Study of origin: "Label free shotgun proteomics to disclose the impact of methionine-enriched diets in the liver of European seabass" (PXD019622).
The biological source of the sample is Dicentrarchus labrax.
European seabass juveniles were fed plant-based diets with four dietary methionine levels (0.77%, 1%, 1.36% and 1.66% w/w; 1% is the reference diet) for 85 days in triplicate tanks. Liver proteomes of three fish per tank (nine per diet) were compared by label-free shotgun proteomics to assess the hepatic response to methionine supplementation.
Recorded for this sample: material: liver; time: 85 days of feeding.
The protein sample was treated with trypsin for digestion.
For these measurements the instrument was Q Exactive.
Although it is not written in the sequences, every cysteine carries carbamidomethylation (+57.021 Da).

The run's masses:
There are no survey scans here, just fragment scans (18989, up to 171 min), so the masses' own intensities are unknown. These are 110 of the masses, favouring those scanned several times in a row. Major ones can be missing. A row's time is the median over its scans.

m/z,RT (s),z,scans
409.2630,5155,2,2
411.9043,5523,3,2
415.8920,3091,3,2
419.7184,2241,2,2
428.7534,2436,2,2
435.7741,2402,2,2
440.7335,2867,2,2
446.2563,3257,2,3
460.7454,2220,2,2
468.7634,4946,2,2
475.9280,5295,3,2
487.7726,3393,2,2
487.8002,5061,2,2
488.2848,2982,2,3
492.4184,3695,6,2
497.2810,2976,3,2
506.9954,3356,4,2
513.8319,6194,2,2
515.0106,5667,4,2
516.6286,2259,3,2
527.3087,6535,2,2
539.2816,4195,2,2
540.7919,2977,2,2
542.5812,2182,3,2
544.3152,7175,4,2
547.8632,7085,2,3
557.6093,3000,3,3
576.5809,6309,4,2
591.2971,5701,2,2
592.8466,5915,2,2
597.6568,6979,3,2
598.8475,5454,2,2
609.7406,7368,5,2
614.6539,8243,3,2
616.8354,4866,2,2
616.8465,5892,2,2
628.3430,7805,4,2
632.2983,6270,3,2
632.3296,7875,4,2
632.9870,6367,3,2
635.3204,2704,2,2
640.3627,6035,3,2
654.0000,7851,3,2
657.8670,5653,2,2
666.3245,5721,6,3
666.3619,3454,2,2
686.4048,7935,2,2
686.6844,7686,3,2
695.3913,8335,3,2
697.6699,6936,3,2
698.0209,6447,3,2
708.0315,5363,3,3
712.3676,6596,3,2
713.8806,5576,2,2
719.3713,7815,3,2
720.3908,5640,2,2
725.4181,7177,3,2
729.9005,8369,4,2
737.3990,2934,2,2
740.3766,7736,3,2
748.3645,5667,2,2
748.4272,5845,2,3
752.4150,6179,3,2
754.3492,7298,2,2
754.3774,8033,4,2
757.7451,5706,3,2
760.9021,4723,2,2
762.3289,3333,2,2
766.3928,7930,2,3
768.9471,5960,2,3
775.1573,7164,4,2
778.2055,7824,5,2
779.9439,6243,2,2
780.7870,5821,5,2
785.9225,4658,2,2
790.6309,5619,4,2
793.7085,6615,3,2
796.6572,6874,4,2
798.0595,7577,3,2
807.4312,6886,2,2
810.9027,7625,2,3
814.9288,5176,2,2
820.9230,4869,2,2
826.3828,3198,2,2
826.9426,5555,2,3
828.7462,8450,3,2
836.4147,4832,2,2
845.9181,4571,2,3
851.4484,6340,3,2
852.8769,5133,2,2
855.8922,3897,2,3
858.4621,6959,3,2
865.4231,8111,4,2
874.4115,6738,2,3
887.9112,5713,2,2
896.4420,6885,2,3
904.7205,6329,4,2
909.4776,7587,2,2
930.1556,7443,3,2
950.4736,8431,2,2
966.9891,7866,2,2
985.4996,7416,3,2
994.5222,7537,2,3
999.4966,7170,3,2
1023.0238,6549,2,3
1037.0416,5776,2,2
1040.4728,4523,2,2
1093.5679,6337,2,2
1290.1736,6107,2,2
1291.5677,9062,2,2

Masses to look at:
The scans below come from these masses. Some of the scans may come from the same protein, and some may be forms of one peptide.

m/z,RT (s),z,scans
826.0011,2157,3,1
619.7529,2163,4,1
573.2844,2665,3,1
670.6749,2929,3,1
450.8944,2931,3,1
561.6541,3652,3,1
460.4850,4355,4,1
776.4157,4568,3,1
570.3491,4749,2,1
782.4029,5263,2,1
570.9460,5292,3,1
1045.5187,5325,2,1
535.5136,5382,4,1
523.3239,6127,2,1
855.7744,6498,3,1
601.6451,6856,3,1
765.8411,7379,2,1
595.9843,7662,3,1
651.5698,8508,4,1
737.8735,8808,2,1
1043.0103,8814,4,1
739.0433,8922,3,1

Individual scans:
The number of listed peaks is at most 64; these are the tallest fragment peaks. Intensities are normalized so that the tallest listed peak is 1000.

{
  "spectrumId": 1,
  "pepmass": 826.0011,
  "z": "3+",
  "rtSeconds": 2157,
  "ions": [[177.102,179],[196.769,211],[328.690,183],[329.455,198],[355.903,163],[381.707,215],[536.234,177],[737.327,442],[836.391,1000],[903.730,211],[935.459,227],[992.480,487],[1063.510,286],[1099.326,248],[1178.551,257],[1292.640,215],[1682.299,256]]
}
Assignment: GFGEHDCDHNEDAGVVCSDTVR
Match confidence: highly likely, 90%
Could also be: -
From: Soluble scavenger receptor cysteine-rich domain-containing protein SSC5D (LOC127367859, A0A8C4EB76)
Ions assigned:
177.102: a2
737.327: y6
836.391: y7
935.459: y8
992.480: y9
1063.510: y10
1178.551: y11

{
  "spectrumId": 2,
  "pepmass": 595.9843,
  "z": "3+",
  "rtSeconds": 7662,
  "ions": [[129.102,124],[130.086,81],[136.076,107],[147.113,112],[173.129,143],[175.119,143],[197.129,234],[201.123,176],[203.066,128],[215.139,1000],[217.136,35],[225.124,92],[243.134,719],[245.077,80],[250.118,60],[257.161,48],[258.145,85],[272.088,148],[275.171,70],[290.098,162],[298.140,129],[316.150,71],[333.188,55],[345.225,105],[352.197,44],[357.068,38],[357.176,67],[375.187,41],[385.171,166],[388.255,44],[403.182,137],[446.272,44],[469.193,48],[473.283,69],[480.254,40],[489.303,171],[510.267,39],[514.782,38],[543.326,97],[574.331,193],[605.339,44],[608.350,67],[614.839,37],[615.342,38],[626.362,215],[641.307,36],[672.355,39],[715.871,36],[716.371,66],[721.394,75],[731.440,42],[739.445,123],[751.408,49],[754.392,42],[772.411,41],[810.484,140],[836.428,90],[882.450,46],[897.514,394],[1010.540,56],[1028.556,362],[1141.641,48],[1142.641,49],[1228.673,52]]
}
Assignment: LELSDSLMSALHTLQK
Match confidence: almost certain, 99%
Could also be: -
From: KN motif and ankyrin repeat domain-containing protein 2 (kank2, A0A8C4IMC0)
Ions assigned:
129.102: y1-H2O
130.086: y1-NH3
147.113: y1
173.129: LS-CO internal
201.123: LS internal
203.066: SD internal
215.139: a2
225.124: b2-H2O
243.134: b2
257.161: y2-H2O
258.145: y2-NH3
272.088: SDS-H2O internal
275.171: y2
290.098: SDS internal
298.140: LSD-H2O internal
316.150: LSD internal
352.197: LHT internal
388.255: y3
403.182: LSDS internal
480.254: HTLQ internal
489.303: y4
514.782: y9^2
608.350: y5-H2O
614.839: y11^2
615.342: y11^2 M+1
626.362: y5
672.355: y12^2
715.871: y13^2
739.445: y6
772.411: y14^2
810.484: y7
897.514: y8
1010.540: y9-H2O
1028.556: y9
1141.641: y10
1142.641: y10 M+1
1228.673: y11

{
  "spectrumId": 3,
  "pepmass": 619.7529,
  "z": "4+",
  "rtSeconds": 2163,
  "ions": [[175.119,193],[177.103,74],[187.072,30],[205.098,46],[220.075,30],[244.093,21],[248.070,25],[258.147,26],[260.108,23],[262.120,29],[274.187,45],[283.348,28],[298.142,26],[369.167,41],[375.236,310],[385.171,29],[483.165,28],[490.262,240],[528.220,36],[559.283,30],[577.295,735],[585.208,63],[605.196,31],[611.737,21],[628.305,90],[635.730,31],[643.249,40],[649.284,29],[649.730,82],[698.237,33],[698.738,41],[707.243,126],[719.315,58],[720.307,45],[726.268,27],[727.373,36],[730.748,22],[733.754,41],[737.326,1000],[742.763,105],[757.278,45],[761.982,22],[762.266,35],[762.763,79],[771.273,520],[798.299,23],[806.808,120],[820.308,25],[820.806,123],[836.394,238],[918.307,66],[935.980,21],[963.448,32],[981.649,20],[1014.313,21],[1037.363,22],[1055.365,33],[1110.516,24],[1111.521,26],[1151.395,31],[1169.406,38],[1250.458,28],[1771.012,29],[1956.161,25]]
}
Assignment: GFGEHDCDHNEDAGVVCSDTVR
Match confidence: almost certain, 99%
Could also be: -
From: Soluble scavenger receptor cysteine-rich domain-containing protein SSC5D (LOC127367859, A0A8C4EB76)
Ions assigned:
175.119: y1
177.103: a2
187.072: GE internal
205.098: b2
220.075: CS-CO internal
244.093: NE internal
248.070: CS internal
260.108: VC internal
262.120: b3
274.187: y2
369.167: y6^2
375.236: y3
490.262: y4
528.220: b5
559.283: y5-H2O
577.295: y5
585.208: b10^2
643.249: b6
649.730: b11^2
698.237: b12-H2O^2
698.738: b12-H2O^2 M+1
707.243: b12^2
719.315: y6-H2O
733.754: b13-H2O^2
737.326: y6
742.763: b13^2
762.266: b14-H2O^2
762.763: b14-NH3^2
771.273: b14^2
820.806: b15^2
836.394: y7
918.307: b8
1037.363: b9-H2O
1055.365: b9
1151.395: b10-H2O
1169.406: b10

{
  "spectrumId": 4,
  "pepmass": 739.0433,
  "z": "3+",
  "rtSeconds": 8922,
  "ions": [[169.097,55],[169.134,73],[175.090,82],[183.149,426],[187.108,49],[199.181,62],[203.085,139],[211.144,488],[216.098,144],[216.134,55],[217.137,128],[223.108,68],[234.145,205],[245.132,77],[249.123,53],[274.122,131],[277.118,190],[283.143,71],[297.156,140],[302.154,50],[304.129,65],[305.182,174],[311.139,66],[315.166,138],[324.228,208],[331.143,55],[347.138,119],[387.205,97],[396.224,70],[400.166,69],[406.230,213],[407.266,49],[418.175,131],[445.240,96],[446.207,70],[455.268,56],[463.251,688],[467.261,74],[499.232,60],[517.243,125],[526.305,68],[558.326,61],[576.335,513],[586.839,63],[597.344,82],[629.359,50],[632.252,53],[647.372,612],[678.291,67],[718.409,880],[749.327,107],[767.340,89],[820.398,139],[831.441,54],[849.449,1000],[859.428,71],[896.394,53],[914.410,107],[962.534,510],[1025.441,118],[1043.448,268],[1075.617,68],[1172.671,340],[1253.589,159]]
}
Assignment: VSQMASYFEPLIMAAIGTASK
Match confidence: almost certain, 99%
Could also be: -
From: Talin 1 (A0A8C4IDA6)
Ions assigned:
169.097: b2-H2O
175.090: MA-CO internal
183.149: PL-CO internal
187.108: b2
203.085: MA internal
211.144: PL internal
216.098: SQ internal
216.134: y2-H2O
217.137: IM-CO internal
234.145: y2
245.132: IM internal
249.123: FE-CO internal
274.122: MAA internal
277.118: FE internal
283.143: YF-CO internal
297.156: b3-H2O
305.182: y3
311.139: YF internal
315.166: b3
324.228: PLI internal
331.143: QMA internal
347.138: SQM internal
387.205: IMAA internal
406.230: y4
418.175: SQMA internal
445.240: y5-H2O
446.207: b4
455.268: PLIM internal
463.251: y5
499.232: b5-H2O
517.243: b5
526.305: PLIMA internal
558.326: y6-H2O
576.335: y6
586.839: y12^2
597.344: PLIMAA internal
629.359: y7-H2O
647.372: y7
718.409: y8
749.327: b7-H2O
767.340: b7
831.441: y9-H2O
849.449: y9
896.394: b8-H2O
914.410: b8
962.534: y10
1025.441: b9-H2O
1043.448: b9
1075.617: y11
1172.671: y12
1253.589: b11

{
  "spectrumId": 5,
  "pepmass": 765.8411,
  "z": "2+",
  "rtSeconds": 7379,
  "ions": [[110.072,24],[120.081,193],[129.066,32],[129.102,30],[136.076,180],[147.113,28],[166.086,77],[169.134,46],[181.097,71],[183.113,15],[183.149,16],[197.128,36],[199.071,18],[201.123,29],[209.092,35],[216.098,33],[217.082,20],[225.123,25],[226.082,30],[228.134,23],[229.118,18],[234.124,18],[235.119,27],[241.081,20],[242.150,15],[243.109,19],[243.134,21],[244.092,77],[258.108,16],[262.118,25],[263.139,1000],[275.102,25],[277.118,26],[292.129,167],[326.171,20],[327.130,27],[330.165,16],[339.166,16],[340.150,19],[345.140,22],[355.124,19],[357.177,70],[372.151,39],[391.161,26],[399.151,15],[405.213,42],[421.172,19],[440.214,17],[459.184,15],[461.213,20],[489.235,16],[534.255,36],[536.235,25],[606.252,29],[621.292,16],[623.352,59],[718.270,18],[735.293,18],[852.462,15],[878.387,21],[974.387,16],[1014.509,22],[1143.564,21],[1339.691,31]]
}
Assignment: YQLESQENFEPF
Match confidence: almost certain, 99%
Could also be: -
From: Fatty acid-binding protein, liver (LOC127376399, A0A8P4KIZ9)
Ions assigned:
120.081: Imm-F
136.076: Imm-Y
166.086: y1
199.071: ES-H2O internal
216.098: SQ internal
217.082: ES internal
225.123: LE-H2O internal
226.082: EN-H2O internal
234.124: NF-CO internal
242.150: QL internal
243.134: LE internal
244.092: EN internal
258.108: QE internal
262.118: NF internal
263.139: y2
275.102: b2-NH3
277.118: FE internal
292.129: b2
327.130: ESQ-H2O internal
330.165: LES internal
345.140: ESQ internal
372.151: QEN internal
391.161: ENF internal
405.213: b3
459.184: SQEN internal
534.255: b4
621.292: b5
878.387: b7

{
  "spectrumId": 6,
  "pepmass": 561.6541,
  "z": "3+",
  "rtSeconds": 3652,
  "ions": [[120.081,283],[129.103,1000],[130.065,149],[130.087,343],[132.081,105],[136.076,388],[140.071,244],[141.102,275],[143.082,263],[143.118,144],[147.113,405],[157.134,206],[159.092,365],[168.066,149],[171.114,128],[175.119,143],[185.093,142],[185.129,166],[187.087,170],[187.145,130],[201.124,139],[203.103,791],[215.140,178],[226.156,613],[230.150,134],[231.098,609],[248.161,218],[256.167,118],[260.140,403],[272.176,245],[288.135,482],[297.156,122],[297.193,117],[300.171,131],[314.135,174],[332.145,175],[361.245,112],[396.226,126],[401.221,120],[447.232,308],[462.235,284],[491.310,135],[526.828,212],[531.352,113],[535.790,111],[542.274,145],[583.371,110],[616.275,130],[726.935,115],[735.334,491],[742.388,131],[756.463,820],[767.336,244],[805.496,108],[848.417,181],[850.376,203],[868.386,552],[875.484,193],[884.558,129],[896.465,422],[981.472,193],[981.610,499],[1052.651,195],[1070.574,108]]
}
Assignment: TETWIAPKPQAVITK
Match confidence: almost certain, 99%
Could also be: -
From: a variant or close relative of MHC class Ia antigen (Dila-UA, M9V300)
Ions assigned:
129.103: y1-H2O
130.087: y1-NH3
147.113: y1
159.092: Imm-W
203.103: a2
230.150: y2-H2O
231.098: b2
248.161: y2
297.156: PQA internal
297.193: APK internal
314.135: b3-H2O
332.145: b3
361.245: y3
396.226: PQAV internal
401.221: TWI internal
491.310: y9^2
526.828: y10^2
531.352: y5
583.371: y11^2
726.935: y13^2
756.463: y7
884.558: y8
981.610: y9
1052.651: y10

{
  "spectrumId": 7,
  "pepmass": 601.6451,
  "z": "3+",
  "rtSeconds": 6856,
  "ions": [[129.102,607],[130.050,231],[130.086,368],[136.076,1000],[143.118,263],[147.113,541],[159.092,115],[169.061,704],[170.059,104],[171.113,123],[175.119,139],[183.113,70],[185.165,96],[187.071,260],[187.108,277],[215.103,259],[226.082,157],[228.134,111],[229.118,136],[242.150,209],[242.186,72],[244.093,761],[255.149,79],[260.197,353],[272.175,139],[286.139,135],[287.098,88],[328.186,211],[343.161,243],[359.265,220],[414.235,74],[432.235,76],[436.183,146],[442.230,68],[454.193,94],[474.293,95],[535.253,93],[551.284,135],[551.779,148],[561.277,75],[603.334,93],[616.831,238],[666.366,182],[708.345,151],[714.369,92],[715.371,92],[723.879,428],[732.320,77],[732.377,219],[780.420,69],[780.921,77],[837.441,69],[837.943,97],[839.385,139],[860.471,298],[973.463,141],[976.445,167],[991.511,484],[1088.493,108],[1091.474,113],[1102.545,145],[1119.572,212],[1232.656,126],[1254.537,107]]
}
Assignment: (ac)-SGGLDVLQMKEEDVLK
Match confidence: almost certain, 99%
Could also be: -
From: Small ribosomal subunit protein uS2 (rpsa, K7DWA9)
Ions assigned:
129.102: y1-H2O
130.050: b1
130.086: y1-NH3
143.118: GL-CO internal
147.113: y1
169.061: b2-H2O
171.113: GL internal
187.071: b2
187.108: DV-CO internal
215.103: DV internal
226.082: b3-H2O
228.134: GGL internal
229.118: LD internal
242.150: LQ internal
242.186: y2-H2O
244.093: b3
260.197: y2
286.139: GLD internal
328.186: LDV internal
343.161: GGLD internal
359.265: y3
454.193: b5-H2O
474.293: y4
551.284: y9-H2O^2
551.779: y9-NH3^2
603.334: y5
616.831: y10^2
666.366: y11^2
714.369: y6-H2O
715.371: y12-NH3^2
723.879: y12^2
732.377: y6
780.420: y13^2
780.921: y13^2 M+1
837.441: y15^2
837.943: y15^2 M+1
860.471: y7
991.511: y8
1102.545: y9-NH3
1119.572: y9
1232.656: y10

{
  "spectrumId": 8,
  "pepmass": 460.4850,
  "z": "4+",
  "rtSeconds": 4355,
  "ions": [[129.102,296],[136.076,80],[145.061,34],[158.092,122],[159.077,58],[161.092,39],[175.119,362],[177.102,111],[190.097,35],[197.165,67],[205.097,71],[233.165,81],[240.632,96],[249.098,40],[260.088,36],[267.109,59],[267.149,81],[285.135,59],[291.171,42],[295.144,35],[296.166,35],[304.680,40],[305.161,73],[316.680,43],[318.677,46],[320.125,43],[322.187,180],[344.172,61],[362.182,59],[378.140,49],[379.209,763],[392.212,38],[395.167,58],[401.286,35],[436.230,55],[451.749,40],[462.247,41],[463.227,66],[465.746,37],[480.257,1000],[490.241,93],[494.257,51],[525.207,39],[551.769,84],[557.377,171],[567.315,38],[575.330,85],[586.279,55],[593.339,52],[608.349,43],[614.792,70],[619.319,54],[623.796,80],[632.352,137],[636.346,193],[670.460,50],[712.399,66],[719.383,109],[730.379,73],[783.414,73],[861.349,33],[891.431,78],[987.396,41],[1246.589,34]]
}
Assignment: KIQEHFFGDSGLTGFR
Match confidence: almost certain, 99%
Could also be: -
From: Soluble scavenger receptor cysteine-rich domain-containing protein SSC5D (LOC127367859, A0A8C4EB76)
Ions assigned:
145.061: SG internal
158.092: y1-NH3
159.077: TG internal
175.119: y1
177.102: FG-CO internal
205.097: FG internal
240.632: y4^2
249.098: EH-H2O internal
260.088: GDS internal
267.109: EH internal
267.149: FF-CO internal
285.135: HF internal
295.144: FF internal
305.161: y2-NH3
316.680: y6-H2O^2
318.677: b5^2
320.125: FGD internal
322.187: y2
362.182: y3-NH3
379.209: y3
392.212: b6^2
395.167: QEH internal
462.247: y4-H2O
463.227: y4-NH3
465.746: b7^2
480.257: y4
494.257: b8^2
551.769: b9^2
575.330: y5-H2O
586.279: b10-H2O^2
593.339: y5
608.349: a5
614.792: b11-H2O^2
619.319: b5-NH3
623.796: b11^2
632.352: y6-H2O
636.346: b5
719.383: y7-H2O
783.414: b6
891.431: y9-H2O
1246.589: b11

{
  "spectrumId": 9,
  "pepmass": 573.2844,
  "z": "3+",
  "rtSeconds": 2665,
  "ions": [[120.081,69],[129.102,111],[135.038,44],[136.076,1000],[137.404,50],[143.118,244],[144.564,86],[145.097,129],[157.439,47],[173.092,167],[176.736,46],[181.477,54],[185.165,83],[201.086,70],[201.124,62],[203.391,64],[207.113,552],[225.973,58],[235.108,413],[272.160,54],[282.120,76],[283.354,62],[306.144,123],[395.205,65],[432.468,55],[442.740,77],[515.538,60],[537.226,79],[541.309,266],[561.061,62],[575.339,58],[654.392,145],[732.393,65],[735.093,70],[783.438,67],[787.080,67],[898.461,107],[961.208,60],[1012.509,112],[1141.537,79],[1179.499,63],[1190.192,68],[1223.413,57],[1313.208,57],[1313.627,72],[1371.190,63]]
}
Assignment: YAAVTAENDEIGSHIK
Match confidence: almost certain, 99%
Could also be: -
From: Talin 1 (A0A8C4IDA6)
Ions assigned:
129.102: y1-H2O
136.076: Imm-Y
145.097: TA-CO internal
173.092: TA internal
201.086: AE internal
201.124: VT internal
207.113: a2
235.108: b2
272.160: AVT internal
282.120: GSH internal
306.144: b3
395.205: IGSH internal
541.309: y5
654.392: y6
783.438: y7
898.461: y8
1012.509: y9
1141.537: y10
1313.627: y12

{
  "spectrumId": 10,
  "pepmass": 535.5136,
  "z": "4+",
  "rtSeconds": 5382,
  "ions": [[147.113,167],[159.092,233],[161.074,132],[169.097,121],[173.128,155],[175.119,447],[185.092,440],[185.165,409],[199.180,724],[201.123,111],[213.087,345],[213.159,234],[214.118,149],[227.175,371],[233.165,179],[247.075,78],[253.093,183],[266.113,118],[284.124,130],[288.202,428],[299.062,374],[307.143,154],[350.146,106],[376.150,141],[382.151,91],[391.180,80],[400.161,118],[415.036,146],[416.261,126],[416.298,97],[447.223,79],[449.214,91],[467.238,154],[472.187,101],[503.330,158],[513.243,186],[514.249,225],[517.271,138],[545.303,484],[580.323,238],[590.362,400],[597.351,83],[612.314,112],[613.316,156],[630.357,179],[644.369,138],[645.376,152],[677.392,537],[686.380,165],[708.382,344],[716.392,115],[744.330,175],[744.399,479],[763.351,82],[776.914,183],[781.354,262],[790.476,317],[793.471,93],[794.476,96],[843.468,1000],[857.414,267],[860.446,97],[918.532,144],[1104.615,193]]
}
Assignment: DPAGMDPDHVWQLSSSLKR
Match confidence: almost certain, 99%
Could also be: -
From: Signal peptidase complex subunit 2 (A0A8P4KD17)
Ions assigned:
159.092: Imm-W
175.119: y1
185.092: a2
213.087: b2
266.113: b3-H2O
284.124: b3
350.146: PDH internal
416.298: y3
449.214: PDHV internal
472.187: b5
503.330: y4
590.362: y5
677.392: y6
763.351: PDHVWQ internal
776.914: y13^2
790.476: y7
918.532: y8
1104.615: y9

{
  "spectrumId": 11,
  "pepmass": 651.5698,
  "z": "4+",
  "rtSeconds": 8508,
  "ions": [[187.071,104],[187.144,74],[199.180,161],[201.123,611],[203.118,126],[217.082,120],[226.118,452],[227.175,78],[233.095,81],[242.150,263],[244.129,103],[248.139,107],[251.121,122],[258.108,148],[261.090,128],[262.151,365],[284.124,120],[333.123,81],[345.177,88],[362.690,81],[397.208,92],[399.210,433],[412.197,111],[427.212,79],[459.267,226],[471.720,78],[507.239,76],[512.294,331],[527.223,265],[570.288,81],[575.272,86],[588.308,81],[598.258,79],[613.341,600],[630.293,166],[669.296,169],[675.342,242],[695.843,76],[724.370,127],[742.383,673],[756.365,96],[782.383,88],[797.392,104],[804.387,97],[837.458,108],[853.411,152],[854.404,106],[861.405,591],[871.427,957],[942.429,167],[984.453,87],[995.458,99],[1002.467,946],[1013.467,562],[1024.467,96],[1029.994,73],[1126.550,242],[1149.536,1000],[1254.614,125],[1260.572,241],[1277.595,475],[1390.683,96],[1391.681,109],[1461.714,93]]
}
Assignment: SITDKPQWDAAIQFMEETLHSR
Match confidence: almost certain, 99%
Could also be: -
From: Dynamin-like GTPase OPA1, mitochondrial (opa1, A0A8C4FBA7)
Ions assigned:
187.071: DA internal
201.123: b2
217.082: TD internal
226.118: PQ internal
233.095: ME-CO internal
242.150: IQ internal
244.129: DK internal
248.139: y4-NH3^2
258.108: DAA internal
261.090: ME internal
262.151: y2
345.177: TDK internal
362.690: y6-H2O^2
399.210: y3
412.197: PQW internal
427.212: y7-H2O^2
512.294: y4
527.223: PQWD internal
575.272: y9^2
598.258: PQWDA internal
613.341: y5
630.293: y10-H2O^2
669.296: PQWDAA internal
695.843: y11^2
724.370: y6-H2O
742.383: y6
853.411: y7-H2O
854.404: y7-NH3
871.427: y7
984.453: y8-H2O
1002.467: y8
1029.994: y17^2
1149.536: y9
1260.572: y10-NH3
1277.595: y10
1390.683: y11
1391.681: y11 M+1
1461.714: y12
Probable co-eluting peptide: GPELLTM(ox)WFGESEANVR, 3+, precursor 651.31. Ions: b3 284.124, b4 397.208, y4 459.267, y5 588.308, y6 675.342, y7 804.387, y8 861.405

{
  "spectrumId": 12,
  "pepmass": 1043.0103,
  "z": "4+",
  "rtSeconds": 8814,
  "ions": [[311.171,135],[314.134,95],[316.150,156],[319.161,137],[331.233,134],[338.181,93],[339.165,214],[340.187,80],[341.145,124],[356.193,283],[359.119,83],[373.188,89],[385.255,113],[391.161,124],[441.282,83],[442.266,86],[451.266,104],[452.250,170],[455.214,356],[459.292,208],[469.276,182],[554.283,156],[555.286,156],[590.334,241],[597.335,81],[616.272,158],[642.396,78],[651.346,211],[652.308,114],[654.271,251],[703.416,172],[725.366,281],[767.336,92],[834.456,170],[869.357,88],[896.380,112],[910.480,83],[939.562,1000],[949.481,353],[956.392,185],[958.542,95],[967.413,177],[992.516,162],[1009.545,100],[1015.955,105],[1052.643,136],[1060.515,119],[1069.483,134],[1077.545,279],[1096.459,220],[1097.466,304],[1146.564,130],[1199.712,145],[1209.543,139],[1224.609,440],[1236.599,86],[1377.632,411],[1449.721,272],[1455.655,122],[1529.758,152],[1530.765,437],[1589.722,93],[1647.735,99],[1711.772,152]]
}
Assignment: QNLLQAAGNVGQASGELLSHIGETDTDPQFQDMLMQLAK
Match confidence: highly likely, 90%
Could also be: -
From: Talin 1 (A0A8C4IDA6)
Ions assigned:
314.134: TDP internal
331.233: y3
338.181: b3-H2O
339.165: b3-NH3
341.145: DPQ internal
356.193: b3
373.188: PQF internal
391.161: FQD internal
441.282: y4-H2O
442.266: y4-NH3
451.266: b4-H2O
452.250: b4-NH3
459.292: y4
469.276: b4
590.334: y5
597.335: b5
616.272: PQFQD internal
651.346: b6-NH3
703.416: y6
725.366: y12^2
834.456: y7
910.480: b9
949.481: y8
992.516: b10-NH3
1009.545: b10
1060.515: y9-NH3
1077.545: y9
1224.609: y10
1449.721: y12

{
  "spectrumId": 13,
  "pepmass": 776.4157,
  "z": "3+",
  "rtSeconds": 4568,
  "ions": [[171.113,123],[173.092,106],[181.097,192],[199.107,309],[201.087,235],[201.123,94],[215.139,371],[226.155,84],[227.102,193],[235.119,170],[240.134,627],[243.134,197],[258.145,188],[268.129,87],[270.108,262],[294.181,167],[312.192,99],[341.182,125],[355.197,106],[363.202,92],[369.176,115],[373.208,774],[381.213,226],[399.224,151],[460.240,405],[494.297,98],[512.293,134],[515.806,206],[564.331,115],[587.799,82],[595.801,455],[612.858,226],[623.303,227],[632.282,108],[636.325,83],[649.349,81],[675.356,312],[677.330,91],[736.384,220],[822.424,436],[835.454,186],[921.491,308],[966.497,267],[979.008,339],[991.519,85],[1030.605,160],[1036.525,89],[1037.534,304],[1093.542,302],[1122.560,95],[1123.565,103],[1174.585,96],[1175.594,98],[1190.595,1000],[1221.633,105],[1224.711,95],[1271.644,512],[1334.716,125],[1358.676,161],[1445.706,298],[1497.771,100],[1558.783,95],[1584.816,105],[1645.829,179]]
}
Assignment: LEKPTISLSSPHAMVIYSPEK
Match confidence: almost certain, 99%
Could also be: -
From: Soluble scavenger receptor cysteine-rich domain-containing protein SSC5D (LOC127367859, A0A8C4EB76)
Ions assigned:
215.139: a2
243.134: b2
258.145: y2-H2O
294.181: PTI-H2O internal
312.192: PTI internal
355.197: y3-H2O
373.208: y3
399.224: PTIS internal
460.240: y4
587.799: y10^2
623.303: y5
636.325: y11^2
649.349: PHAMVI internal
736.384: y6
835.454: y7
966.497: y8
979.008: y18^2
1037.534: y9
1174.585: y10
1175.594: y10 M+1
1271.644: y11
1358.676: y12
1445.706: y13
1558.783: y14
1645.829: y15

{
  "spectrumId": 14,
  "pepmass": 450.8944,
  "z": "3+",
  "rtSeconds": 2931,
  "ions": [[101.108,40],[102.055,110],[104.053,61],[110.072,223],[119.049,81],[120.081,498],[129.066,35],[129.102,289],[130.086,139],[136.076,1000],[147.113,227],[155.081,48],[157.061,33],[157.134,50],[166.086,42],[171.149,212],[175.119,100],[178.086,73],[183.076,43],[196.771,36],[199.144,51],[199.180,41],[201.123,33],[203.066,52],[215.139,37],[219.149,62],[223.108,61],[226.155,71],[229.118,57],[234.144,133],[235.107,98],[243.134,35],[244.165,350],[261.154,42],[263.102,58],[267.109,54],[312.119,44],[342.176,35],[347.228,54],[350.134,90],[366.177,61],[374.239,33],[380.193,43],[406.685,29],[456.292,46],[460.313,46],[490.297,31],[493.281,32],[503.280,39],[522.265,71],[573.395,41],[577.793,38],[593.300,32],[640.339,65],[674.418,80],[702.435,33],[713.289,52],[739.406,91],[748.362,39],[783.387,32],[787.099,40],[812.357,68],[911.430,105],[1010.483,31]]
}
Assignment: YSDFVVHEINK
Match confidence: almost certain, 99%
Could also be: -
From: Pseudouridylate synthase 7 homolog (pus7, A0A8P4FY97)
Ions assigned:
101.108: Imm-K
102.055: Imm-E
110.072: Imm-H
120.081: Imm-F
129.102: y1-H2O
130.086: y1-NH3
136.076: Imm-Y
147.113: y1
171.149: VV-CO internal
199.144: VV internal
203.066: SD internal
215.139: EI-CO internal
223.108: a2
235.107: DF-CO internal
243.134: EI internal
261.154: y2
263.102: DF internal
267.109: HE internal
350.134: SDF internal
366.177: VHE internal
374.239: y3
380.193: HEI internal
493.281: y8^2
503.280: y4
640.339: y5
739.406: y6

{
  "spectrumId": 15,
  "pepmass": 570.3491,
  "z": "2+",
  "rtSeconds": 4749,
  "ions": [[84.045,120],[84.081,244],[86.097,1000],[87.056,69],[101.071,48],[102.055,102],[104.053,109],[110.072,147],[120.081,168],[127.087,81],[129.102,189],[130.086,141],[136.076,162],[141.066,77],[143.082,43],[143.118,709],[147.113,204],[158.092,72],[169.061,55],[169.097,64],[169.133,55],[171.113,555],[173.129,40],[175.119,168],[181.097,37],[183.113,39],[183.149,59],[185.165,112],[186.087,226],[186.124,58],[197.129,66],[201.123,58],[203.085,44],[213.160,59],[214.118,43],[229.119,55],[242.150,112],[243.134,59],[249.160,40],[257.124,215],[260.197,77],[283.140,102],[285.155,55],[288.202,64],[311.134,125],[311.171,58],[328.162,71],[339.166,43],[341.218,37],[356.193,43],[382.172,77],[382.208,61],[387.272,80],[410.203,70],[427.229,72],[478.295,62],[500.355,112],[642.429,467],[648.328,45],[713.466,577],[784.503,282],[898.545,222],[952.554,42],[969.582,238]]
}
Assignment: AVANAAAALVLR
Match confidence: almost certain, 99%
Could also be: -
From: Talin 1 (A0A8C4IDA6)
Ions assigned:
86.097: Imm-L/I
87.056: Imm-N
143.082: AA internal
143.118: a2
158.092: y1-NH3
171.113: b2
175.119: y1
185.165: LV-CO internal
186.087: AN internal
213.160: LV internal
214.118: AAA internal
242.150: b3
257.124: ANA internal
285.155: VAN internal
288.202: y2
328.162: ANAA internal
339.166: b4-NH3
356.193: b4
387.272: y3
410.203: b5-NH3
427.229: b5
500.355: y4
642.429: y6
713.466: y7
784.503: y8
898.545: y9
952.554: y10-NH3
969.582: y10

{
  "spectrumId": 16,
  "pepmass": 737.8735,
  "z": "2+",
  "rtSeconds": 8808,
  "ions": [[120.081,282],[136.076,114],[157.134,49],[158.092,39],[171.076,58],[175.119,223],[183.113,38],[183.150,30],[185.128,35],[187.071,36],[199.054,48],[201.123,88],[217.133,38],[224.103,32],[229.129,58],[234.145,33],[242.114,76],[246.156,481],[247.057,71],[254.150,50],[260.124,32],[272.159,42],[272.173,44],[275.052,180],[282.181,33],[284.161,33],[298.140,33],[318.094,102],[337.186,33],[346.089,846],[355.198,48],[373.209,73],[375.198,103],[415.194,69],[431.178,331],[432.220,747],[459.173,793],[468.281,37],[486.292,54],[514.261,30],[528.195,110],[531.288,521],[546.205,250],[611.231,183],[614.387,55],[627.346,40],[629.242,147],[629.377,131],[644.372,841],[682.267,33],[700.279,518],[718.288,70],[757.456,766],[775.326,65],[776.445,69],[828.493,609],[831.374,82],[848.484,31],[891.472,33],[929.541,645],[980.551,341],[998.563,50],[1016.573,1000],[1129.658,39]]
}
Assignment: not identified

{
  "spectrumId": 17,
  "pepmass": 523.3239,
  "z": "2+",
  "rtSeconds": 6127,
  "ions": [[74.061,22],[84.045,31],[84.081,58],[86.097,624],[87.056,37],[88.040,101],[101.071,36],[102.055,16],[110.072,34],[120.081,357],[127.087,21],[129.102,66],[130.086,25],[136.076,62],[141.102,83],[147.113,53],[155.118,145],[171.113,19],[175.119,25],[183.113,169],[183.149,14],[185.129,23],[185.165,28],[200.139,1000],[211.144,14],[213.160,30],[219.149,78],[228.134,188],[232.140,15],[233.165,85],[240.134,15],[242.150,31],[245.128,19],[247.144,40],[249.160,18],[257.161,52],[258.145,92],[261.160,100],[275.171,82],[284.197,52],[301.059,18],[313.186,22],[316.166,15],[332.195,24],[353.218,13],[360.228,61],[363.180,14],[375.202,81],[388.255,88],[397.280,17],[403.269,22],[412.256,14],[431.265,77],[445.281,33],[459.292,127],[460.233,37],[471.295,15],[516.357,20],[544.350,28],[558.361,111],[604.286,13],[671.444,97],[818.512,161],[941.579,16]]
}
Assignment: NIFLVALQK
Match confidence: almost certain, 99%
Could also be: -
From: Signal peptidase complex subunit 2 (A0A8P4KD17)
Ions assigned:
84.045: Imm-Q-NH3
84.081: Imm-K-NH3
86.097: Imm-L/I
87.056: a1
101.071: Imm-Q
120.081: Imm-F
129.102: y1-H2O
130.086: y1-NH3
147.113: y1
171.113: VA internal
185.129: AL internal
185.165: LV-CO internal
200.139: a2
213.160: LV internal
228.134: b2
233.165: IF-CO internal
242.150: LQ internal
257.161: y2-H2O
258.145: y2-NH3
261.160: IF internal
275.171: y2
284.197: LVA internal
313.186: ALQ internal
360.228: FLV internal
375.202: b3
388.255: y3
397.280: LVAL internal
412.256: VALQ internal
431.265: FLVA internal
459.292: y4
558.361: y5
671.444: y6
818.512: y7

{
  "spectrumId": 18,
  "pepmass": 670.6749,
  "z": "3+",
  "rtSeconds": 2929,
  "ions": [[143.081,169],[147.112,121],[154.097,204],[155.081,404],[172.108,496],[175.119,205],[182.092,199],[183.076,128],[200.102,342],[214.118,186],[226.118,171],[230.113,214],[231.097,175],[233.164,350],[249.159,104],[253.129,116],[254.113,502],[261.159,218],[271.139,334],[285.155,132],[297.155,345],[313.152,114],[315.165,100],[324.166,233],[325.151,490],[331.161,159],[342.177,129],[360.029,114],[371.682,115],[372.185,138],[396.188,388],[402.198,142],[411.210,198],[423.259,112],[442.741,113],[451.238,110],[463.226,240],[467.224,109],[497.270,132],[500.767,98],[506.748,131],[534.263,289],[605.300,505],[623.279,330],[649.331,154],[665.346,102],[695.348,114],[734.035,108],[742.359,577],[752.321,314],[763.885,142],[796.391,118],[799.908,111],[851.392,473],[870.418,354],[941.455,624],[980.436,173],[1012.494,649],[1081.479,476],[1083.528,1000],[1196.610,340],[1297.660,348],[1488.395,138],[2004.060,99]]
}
Assignment: QAAAAATQTIAAAQHAASSNR
Match confidence: almost certain, 99%
Could also be: -
From: Talin 1 (A0A8C4IDA6)
Ions assigned:
143.081: AA internal
172.108: a2
175.119: y1
182.092: b2-H2O
183.076: b2-NH3
200.102: b2
214.118: AAA internal
230.113: TQ internal
253.129: b3-H2O
254.113: b3-NH3
271.139: b3
285.155: AAAA internal
313.152: TQT-H2O internal
315.165: AAAT internal
324.166: b4-H2O
325.151: b4-NH3
331.161: TQT internal
342.177: b4
371.682: y7^2
372.185: AATQ internal
396.188: b5-NH3
402.198: ATQT internal
463.226: y4
467.224: b6-NH3
506.748: y10^2
534.263: y5
605.300: y6
649.331: y13^2
695.348: b8-H2O
742.359: y7
763.885: y15^2
796.391: b9-H2O
870.418: y8
941.455: y9
1012.494: y10
1083.528: y11
1196.610: y12
1297.660: y13

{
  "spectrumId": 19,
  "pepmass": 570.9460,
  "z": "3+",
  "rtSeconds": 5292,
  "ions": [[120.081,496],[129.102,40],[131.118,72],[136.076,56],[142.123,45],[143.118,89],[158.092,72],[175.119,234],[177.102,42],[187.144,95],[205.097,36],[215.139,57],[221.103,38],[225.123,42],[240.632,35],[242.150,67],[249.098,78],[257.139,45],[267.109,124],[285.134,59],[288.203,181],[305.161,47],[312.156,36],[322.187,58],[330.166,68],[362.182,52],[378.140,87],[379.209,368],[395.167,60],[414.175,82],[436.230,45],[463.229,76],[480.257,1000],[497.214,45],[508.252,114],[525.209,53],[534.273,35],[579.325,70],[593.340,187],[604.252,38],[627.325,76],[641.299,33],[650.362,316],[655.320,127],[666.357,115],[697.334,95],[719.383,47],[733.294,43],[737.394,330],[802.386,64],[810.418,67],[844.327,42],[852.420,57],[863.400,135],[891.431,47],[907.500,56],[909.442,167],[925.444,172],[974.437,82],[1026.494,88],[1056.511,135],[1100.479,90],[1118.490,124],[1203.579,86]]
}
Against scan 8, this peptide measures about 128.09 Da lighter. The peaks in common include that scan's y1, y2, y3, y4, y4^2 and y5. Shifted by that mass: that scan's b5 to 508.252 (b4 here), b6 to 655.320 (b5 here), b11 to 1118.490 (b10 here).
Assignment: IQEHFFGDSGLTGFR
Match confidence: almost certain, 99%
Could also be: -
From: Soluble scavenger receptor cysteine-rich domain-containing protein SSC5D (LOC127367859, A0A8C4EB76)
Ions assigned:
120.081: Imm-F
158.092: y1-NH3
175.119: y1
177.102: FG-CO internal
187.144: LT-CO internal
205.097: FG internal
215.139: LT internal
225.123: b2-NH3
240.632: y4^2
242.150: b2
249.098: EH-H2O internal
257.139: HF-CO internal
267.109: EH internal
285.134: HF internal
305.161: y2-NH3
322.187: y2
362.182: y3-NH3
379.209: y3
395.167: QEH internal
414.175: EHF internal
463.229: y4-NH3
480.257: y4
508.252: b4
593.340: y5
627.325: a5
650.362: y6
655.320: b5
719.383: y7-H2O
737.394: y7
802.386: b6
852.420: y8
891.431: y9-H2O
909.442: y9
974.437: b8
1056.511: y10
1100.479: b10-H2O
1118.490: b10
1203.579: y11

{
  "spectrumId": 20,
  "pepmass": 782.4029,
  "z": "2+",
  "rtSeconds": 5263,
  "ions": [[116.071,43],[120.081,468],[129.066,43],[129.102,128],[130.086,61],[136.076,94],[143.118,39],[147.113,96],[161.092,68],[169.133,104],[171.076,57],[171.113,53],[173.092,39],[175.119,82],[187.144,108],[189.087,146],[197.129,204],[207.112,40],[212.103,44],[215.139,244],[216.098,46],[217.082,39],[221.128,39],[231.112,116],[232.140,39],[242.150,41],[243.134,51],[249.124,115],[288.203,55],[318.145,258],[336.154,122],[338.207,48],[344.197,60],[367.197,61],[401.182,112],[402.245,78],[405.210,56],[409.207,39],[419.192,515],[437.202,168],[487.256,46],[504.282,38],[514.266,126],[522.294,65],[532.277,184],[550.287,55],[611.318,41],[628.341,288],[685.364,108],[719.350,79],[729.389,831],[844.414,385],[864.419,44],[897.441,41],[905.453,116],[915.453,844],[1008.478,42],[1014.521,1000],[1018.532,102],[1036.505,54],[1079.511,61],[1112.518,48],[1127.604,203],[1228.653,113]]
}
Assignment: TSFTIVADTPENLR
Match confidence: almost certain, 99%
Could also be: -
From: LIM zinc-binding domain-containing Nebulette-like (A0A8P4KT11)
Ions assigned:
120.081: Imm-F
143.118: VA-CO internal
161.092: a2
171.076: b2-H2O
171.113: VA internal
175.119: y1
187.144: TI-CO internal
189.087: b2
197.129: TI-H2O internal
215.139: TI internal
217.082: DT internal
221.128: FT-CO internal
231.112: FT-H2O internal
249.124: FT internal
288.203: y2
318.145: b3-H2O
336.154: b3
402.245: y3
409.207: a4
419.192: b4-H2O
437.202: b4
514.266: y4-NH3
522.294: a5
532.277: b5-H2O
550.287: b5
611.318: y5-NH3
628.341: y5
729.389: y6
844.414: y7
897.441: y8-H2O
915.453: y8
1014.521: y9
1127.604: y10
1228.653: y11

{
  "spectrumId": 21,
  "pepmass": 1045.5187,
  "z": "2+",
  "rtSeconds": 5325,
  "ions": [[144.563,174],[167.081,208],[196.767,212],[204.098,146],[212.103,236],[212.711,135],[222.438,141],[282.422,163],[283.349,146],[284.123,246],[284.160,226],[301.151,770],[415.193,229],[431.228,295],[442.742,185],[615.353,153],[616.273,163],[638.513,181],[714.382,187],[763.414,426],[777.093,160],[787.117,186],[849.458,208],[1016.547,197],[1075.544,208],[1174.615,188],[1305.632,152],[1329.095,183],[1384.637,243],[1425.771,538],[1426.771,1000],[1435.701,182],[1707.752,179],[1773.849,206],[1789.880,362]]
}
Assignment: RPPSPISNPEVMEQLNPNA
Match confidence: highly likely, 90%
Could also be: -
From: MHC class Ia antigen (Dila-UA, M9V300)
Ions assigned:
204.098: y2
284.123: y3-NH3
301.151: y3
415.193: y4
849.458: b8
1075.544: b10
1174.615: b11
1789.880: b16

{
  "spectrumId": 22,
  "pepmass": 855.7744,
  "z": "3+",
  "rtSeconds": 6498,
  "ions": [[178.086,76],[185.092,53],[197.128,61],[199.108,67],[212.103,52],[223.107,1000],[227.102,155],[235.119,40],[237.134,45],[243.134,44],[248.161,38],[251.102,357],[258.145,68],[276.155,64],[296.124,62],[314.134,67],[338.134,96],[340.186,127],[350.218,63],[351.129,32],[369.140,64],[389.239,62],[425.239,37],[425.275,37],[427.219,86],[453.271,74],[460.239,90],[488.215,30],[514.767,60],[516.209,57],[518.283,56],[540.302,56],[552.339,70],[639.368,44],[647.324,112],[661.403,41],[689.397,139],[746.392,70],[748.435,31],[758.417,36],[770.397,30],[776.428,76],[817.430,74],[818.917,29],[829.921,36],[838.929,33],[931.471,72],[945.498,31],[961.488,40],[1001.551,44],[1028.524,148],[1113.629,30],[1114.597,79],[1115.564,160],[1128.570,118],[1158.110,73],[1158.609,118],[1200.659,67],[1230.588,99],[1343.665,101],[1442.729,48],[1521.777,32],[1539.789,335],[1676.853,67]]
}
Assignment: SYSPELIVHPVLDSPNAVEEIEK
Match confidence: almost certain, 99%
Could also be: -
From: ATP-dependent (S)-NAD(P)H-hydrate dehydratase (naxd, A0A8P4G1N8)
Ions assigned:
185.092: SP internal
197.128: PV internal
199.108: PE-CO internal
212.103: PN internal
223.107: a2
227.102: PE internal
235.119: HP internal
237.134: VH internal
243.134: EL internal
251.102: b2
258.145: y2-H2O
276.155: y2
296.124: SPE-H2O internal
314.134: SPE internal
338.134: b3
340.186: PEL internal
350.218: IVH internal
389.239: y3
425.239: PVLD internal
427.219: SPEL internal
453.271: PELI internal
514.767: y9^2
518.283: y4
552.339: PELIV internal
647.324: y5
689.397: PELIVH internal
746.392: y6
770.397: y14^2
817.430: y7
829.921: y15-H2O^2
838.929: y15^2
931.471: y8
1001.551: y18^2
1028.524: y9
1114.597: y20^2
1115.564: y10
1158.110: y21^2
1158.609: y21^2 M+1
1230.588: y11
1343.665: y12
1442.729: y13
1521.777: y14-H2O
1539.789: y14
1676.853: y15

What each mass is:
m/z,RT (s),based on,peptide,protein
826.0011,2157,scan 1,GFGEHDCDHNEDAGVVCSDTVR,Soluble scavenger receptor cysteine-rich domain-containing protein SSC5D (A0A8C4EB76)
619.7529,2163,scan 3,GFGEHDCDHNEDAGVVCSDTVR,Soluble scavenger receptor cysteine-rich domain-containing protein SSC5D (A0A8C4EB76)
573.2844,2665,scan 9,YAAVTAENDEIGSHIK,Talin 1 (A0A8C4IDA6)
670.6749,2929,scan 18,QAAAAATQTIAAAQHAASSNR,Talin 1 (A0A8C4IDA6)
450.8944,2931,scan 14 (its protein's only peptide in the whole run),YSDFVVHEINK,pus7 (rests on one peptide)
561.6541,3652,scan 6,TETWIAPKPQAVITK,a variant or close relative of Dila-UA
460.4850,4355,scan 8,KIQEHFFGDSGLTGFR,Soluble scavenger receptor cysteine-rich domain-containing protein SSC5D (A0A8C4EB76)
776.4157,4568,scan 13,LEKPTISLSSPHAMVIYSPEK,Soluble scavenger receptor cysteine-rich domain-containing protein SSC5D (A0A8C4EB76)
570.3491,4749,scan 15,AVANAAAALVLR,Talin 1 (A0A8C4IDA6)
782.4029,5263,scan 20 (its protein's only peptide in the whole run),TSFTIVADTPENLR,LIM zinc-binding domain-containing Nebulette-like (A0A8P4KT11) (rests on one peptide)
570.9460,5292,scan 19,IQEHFFGDSGLTGFR,Soluble scavenger receptor cysteine-rich domain-containing protein SSC5D (A0A8C4EB76)
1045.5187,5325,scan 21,RPPSPISNPEVMEQLNPNA,Dila-UA
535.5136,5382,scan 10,DPAGMDPDHVWQLSSSLKR,Signal peptidase complex subunit 2 (A0A8P4KD17)
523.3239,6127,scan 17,NIFLVALQK,Signal peptidase complex subunit 2 (A0A8P4KD17)
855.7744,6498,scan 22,SYSPELIVHPVLDSPNAVEEIEK,naxd
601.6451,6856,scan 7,(ac)-SGGLDVLQMKEEDVLK,rpsa
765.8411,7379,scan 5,YQLESQENFEPF,"Fatty acid-binding protein, liver (A0A8P4KIZ9)"
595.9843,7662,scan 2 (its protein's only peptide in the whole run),LELSDSLMSALHTLQK,kank2 (rests on one peptide)
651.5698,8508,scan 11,SITDKPQWDAAIQFMEETLHSR,opa1
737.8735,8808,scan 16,unlabelled,-
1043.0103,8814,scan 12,QNLLQAAGNVGQASGELLSHIGETDTDPQFQDMLMQLAK,Talin 1 (A0A8C4IDA6)
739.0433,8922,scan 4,VSQMASYFEPLIMAAIGTASK,Talin 1 (A0A8C4IDA6)

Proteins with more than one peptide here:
- Scans 1, 3, 8, 13 and 19: 4 peptides of Soluble scavenger receptor cysteine-rich domain-containing protein SSC5D (LOC127367859, A0A8C4EB76). These scans cover residues 320-341, 388-403 and 1046-1066 of its 1270 residues.
- Scans 4, 9, 12, 15 and 18: 5 peptides of Talin 1 (A0A8C4IDA6). These scans cover residues 661-711, 949-969, 1756-1776 and 1926-1941 of its 2567 residues.
- Scans 6 and 21: 2 peptides of MHC class Ia antigen (Dila-UA, M9V300) or of its close relatives.
- Scans 10 and 17: 2 peptides of Signal peptidase complex subunit 2 (A0A8P4KD17). These scans cover residues 132-159 of its 220 residues.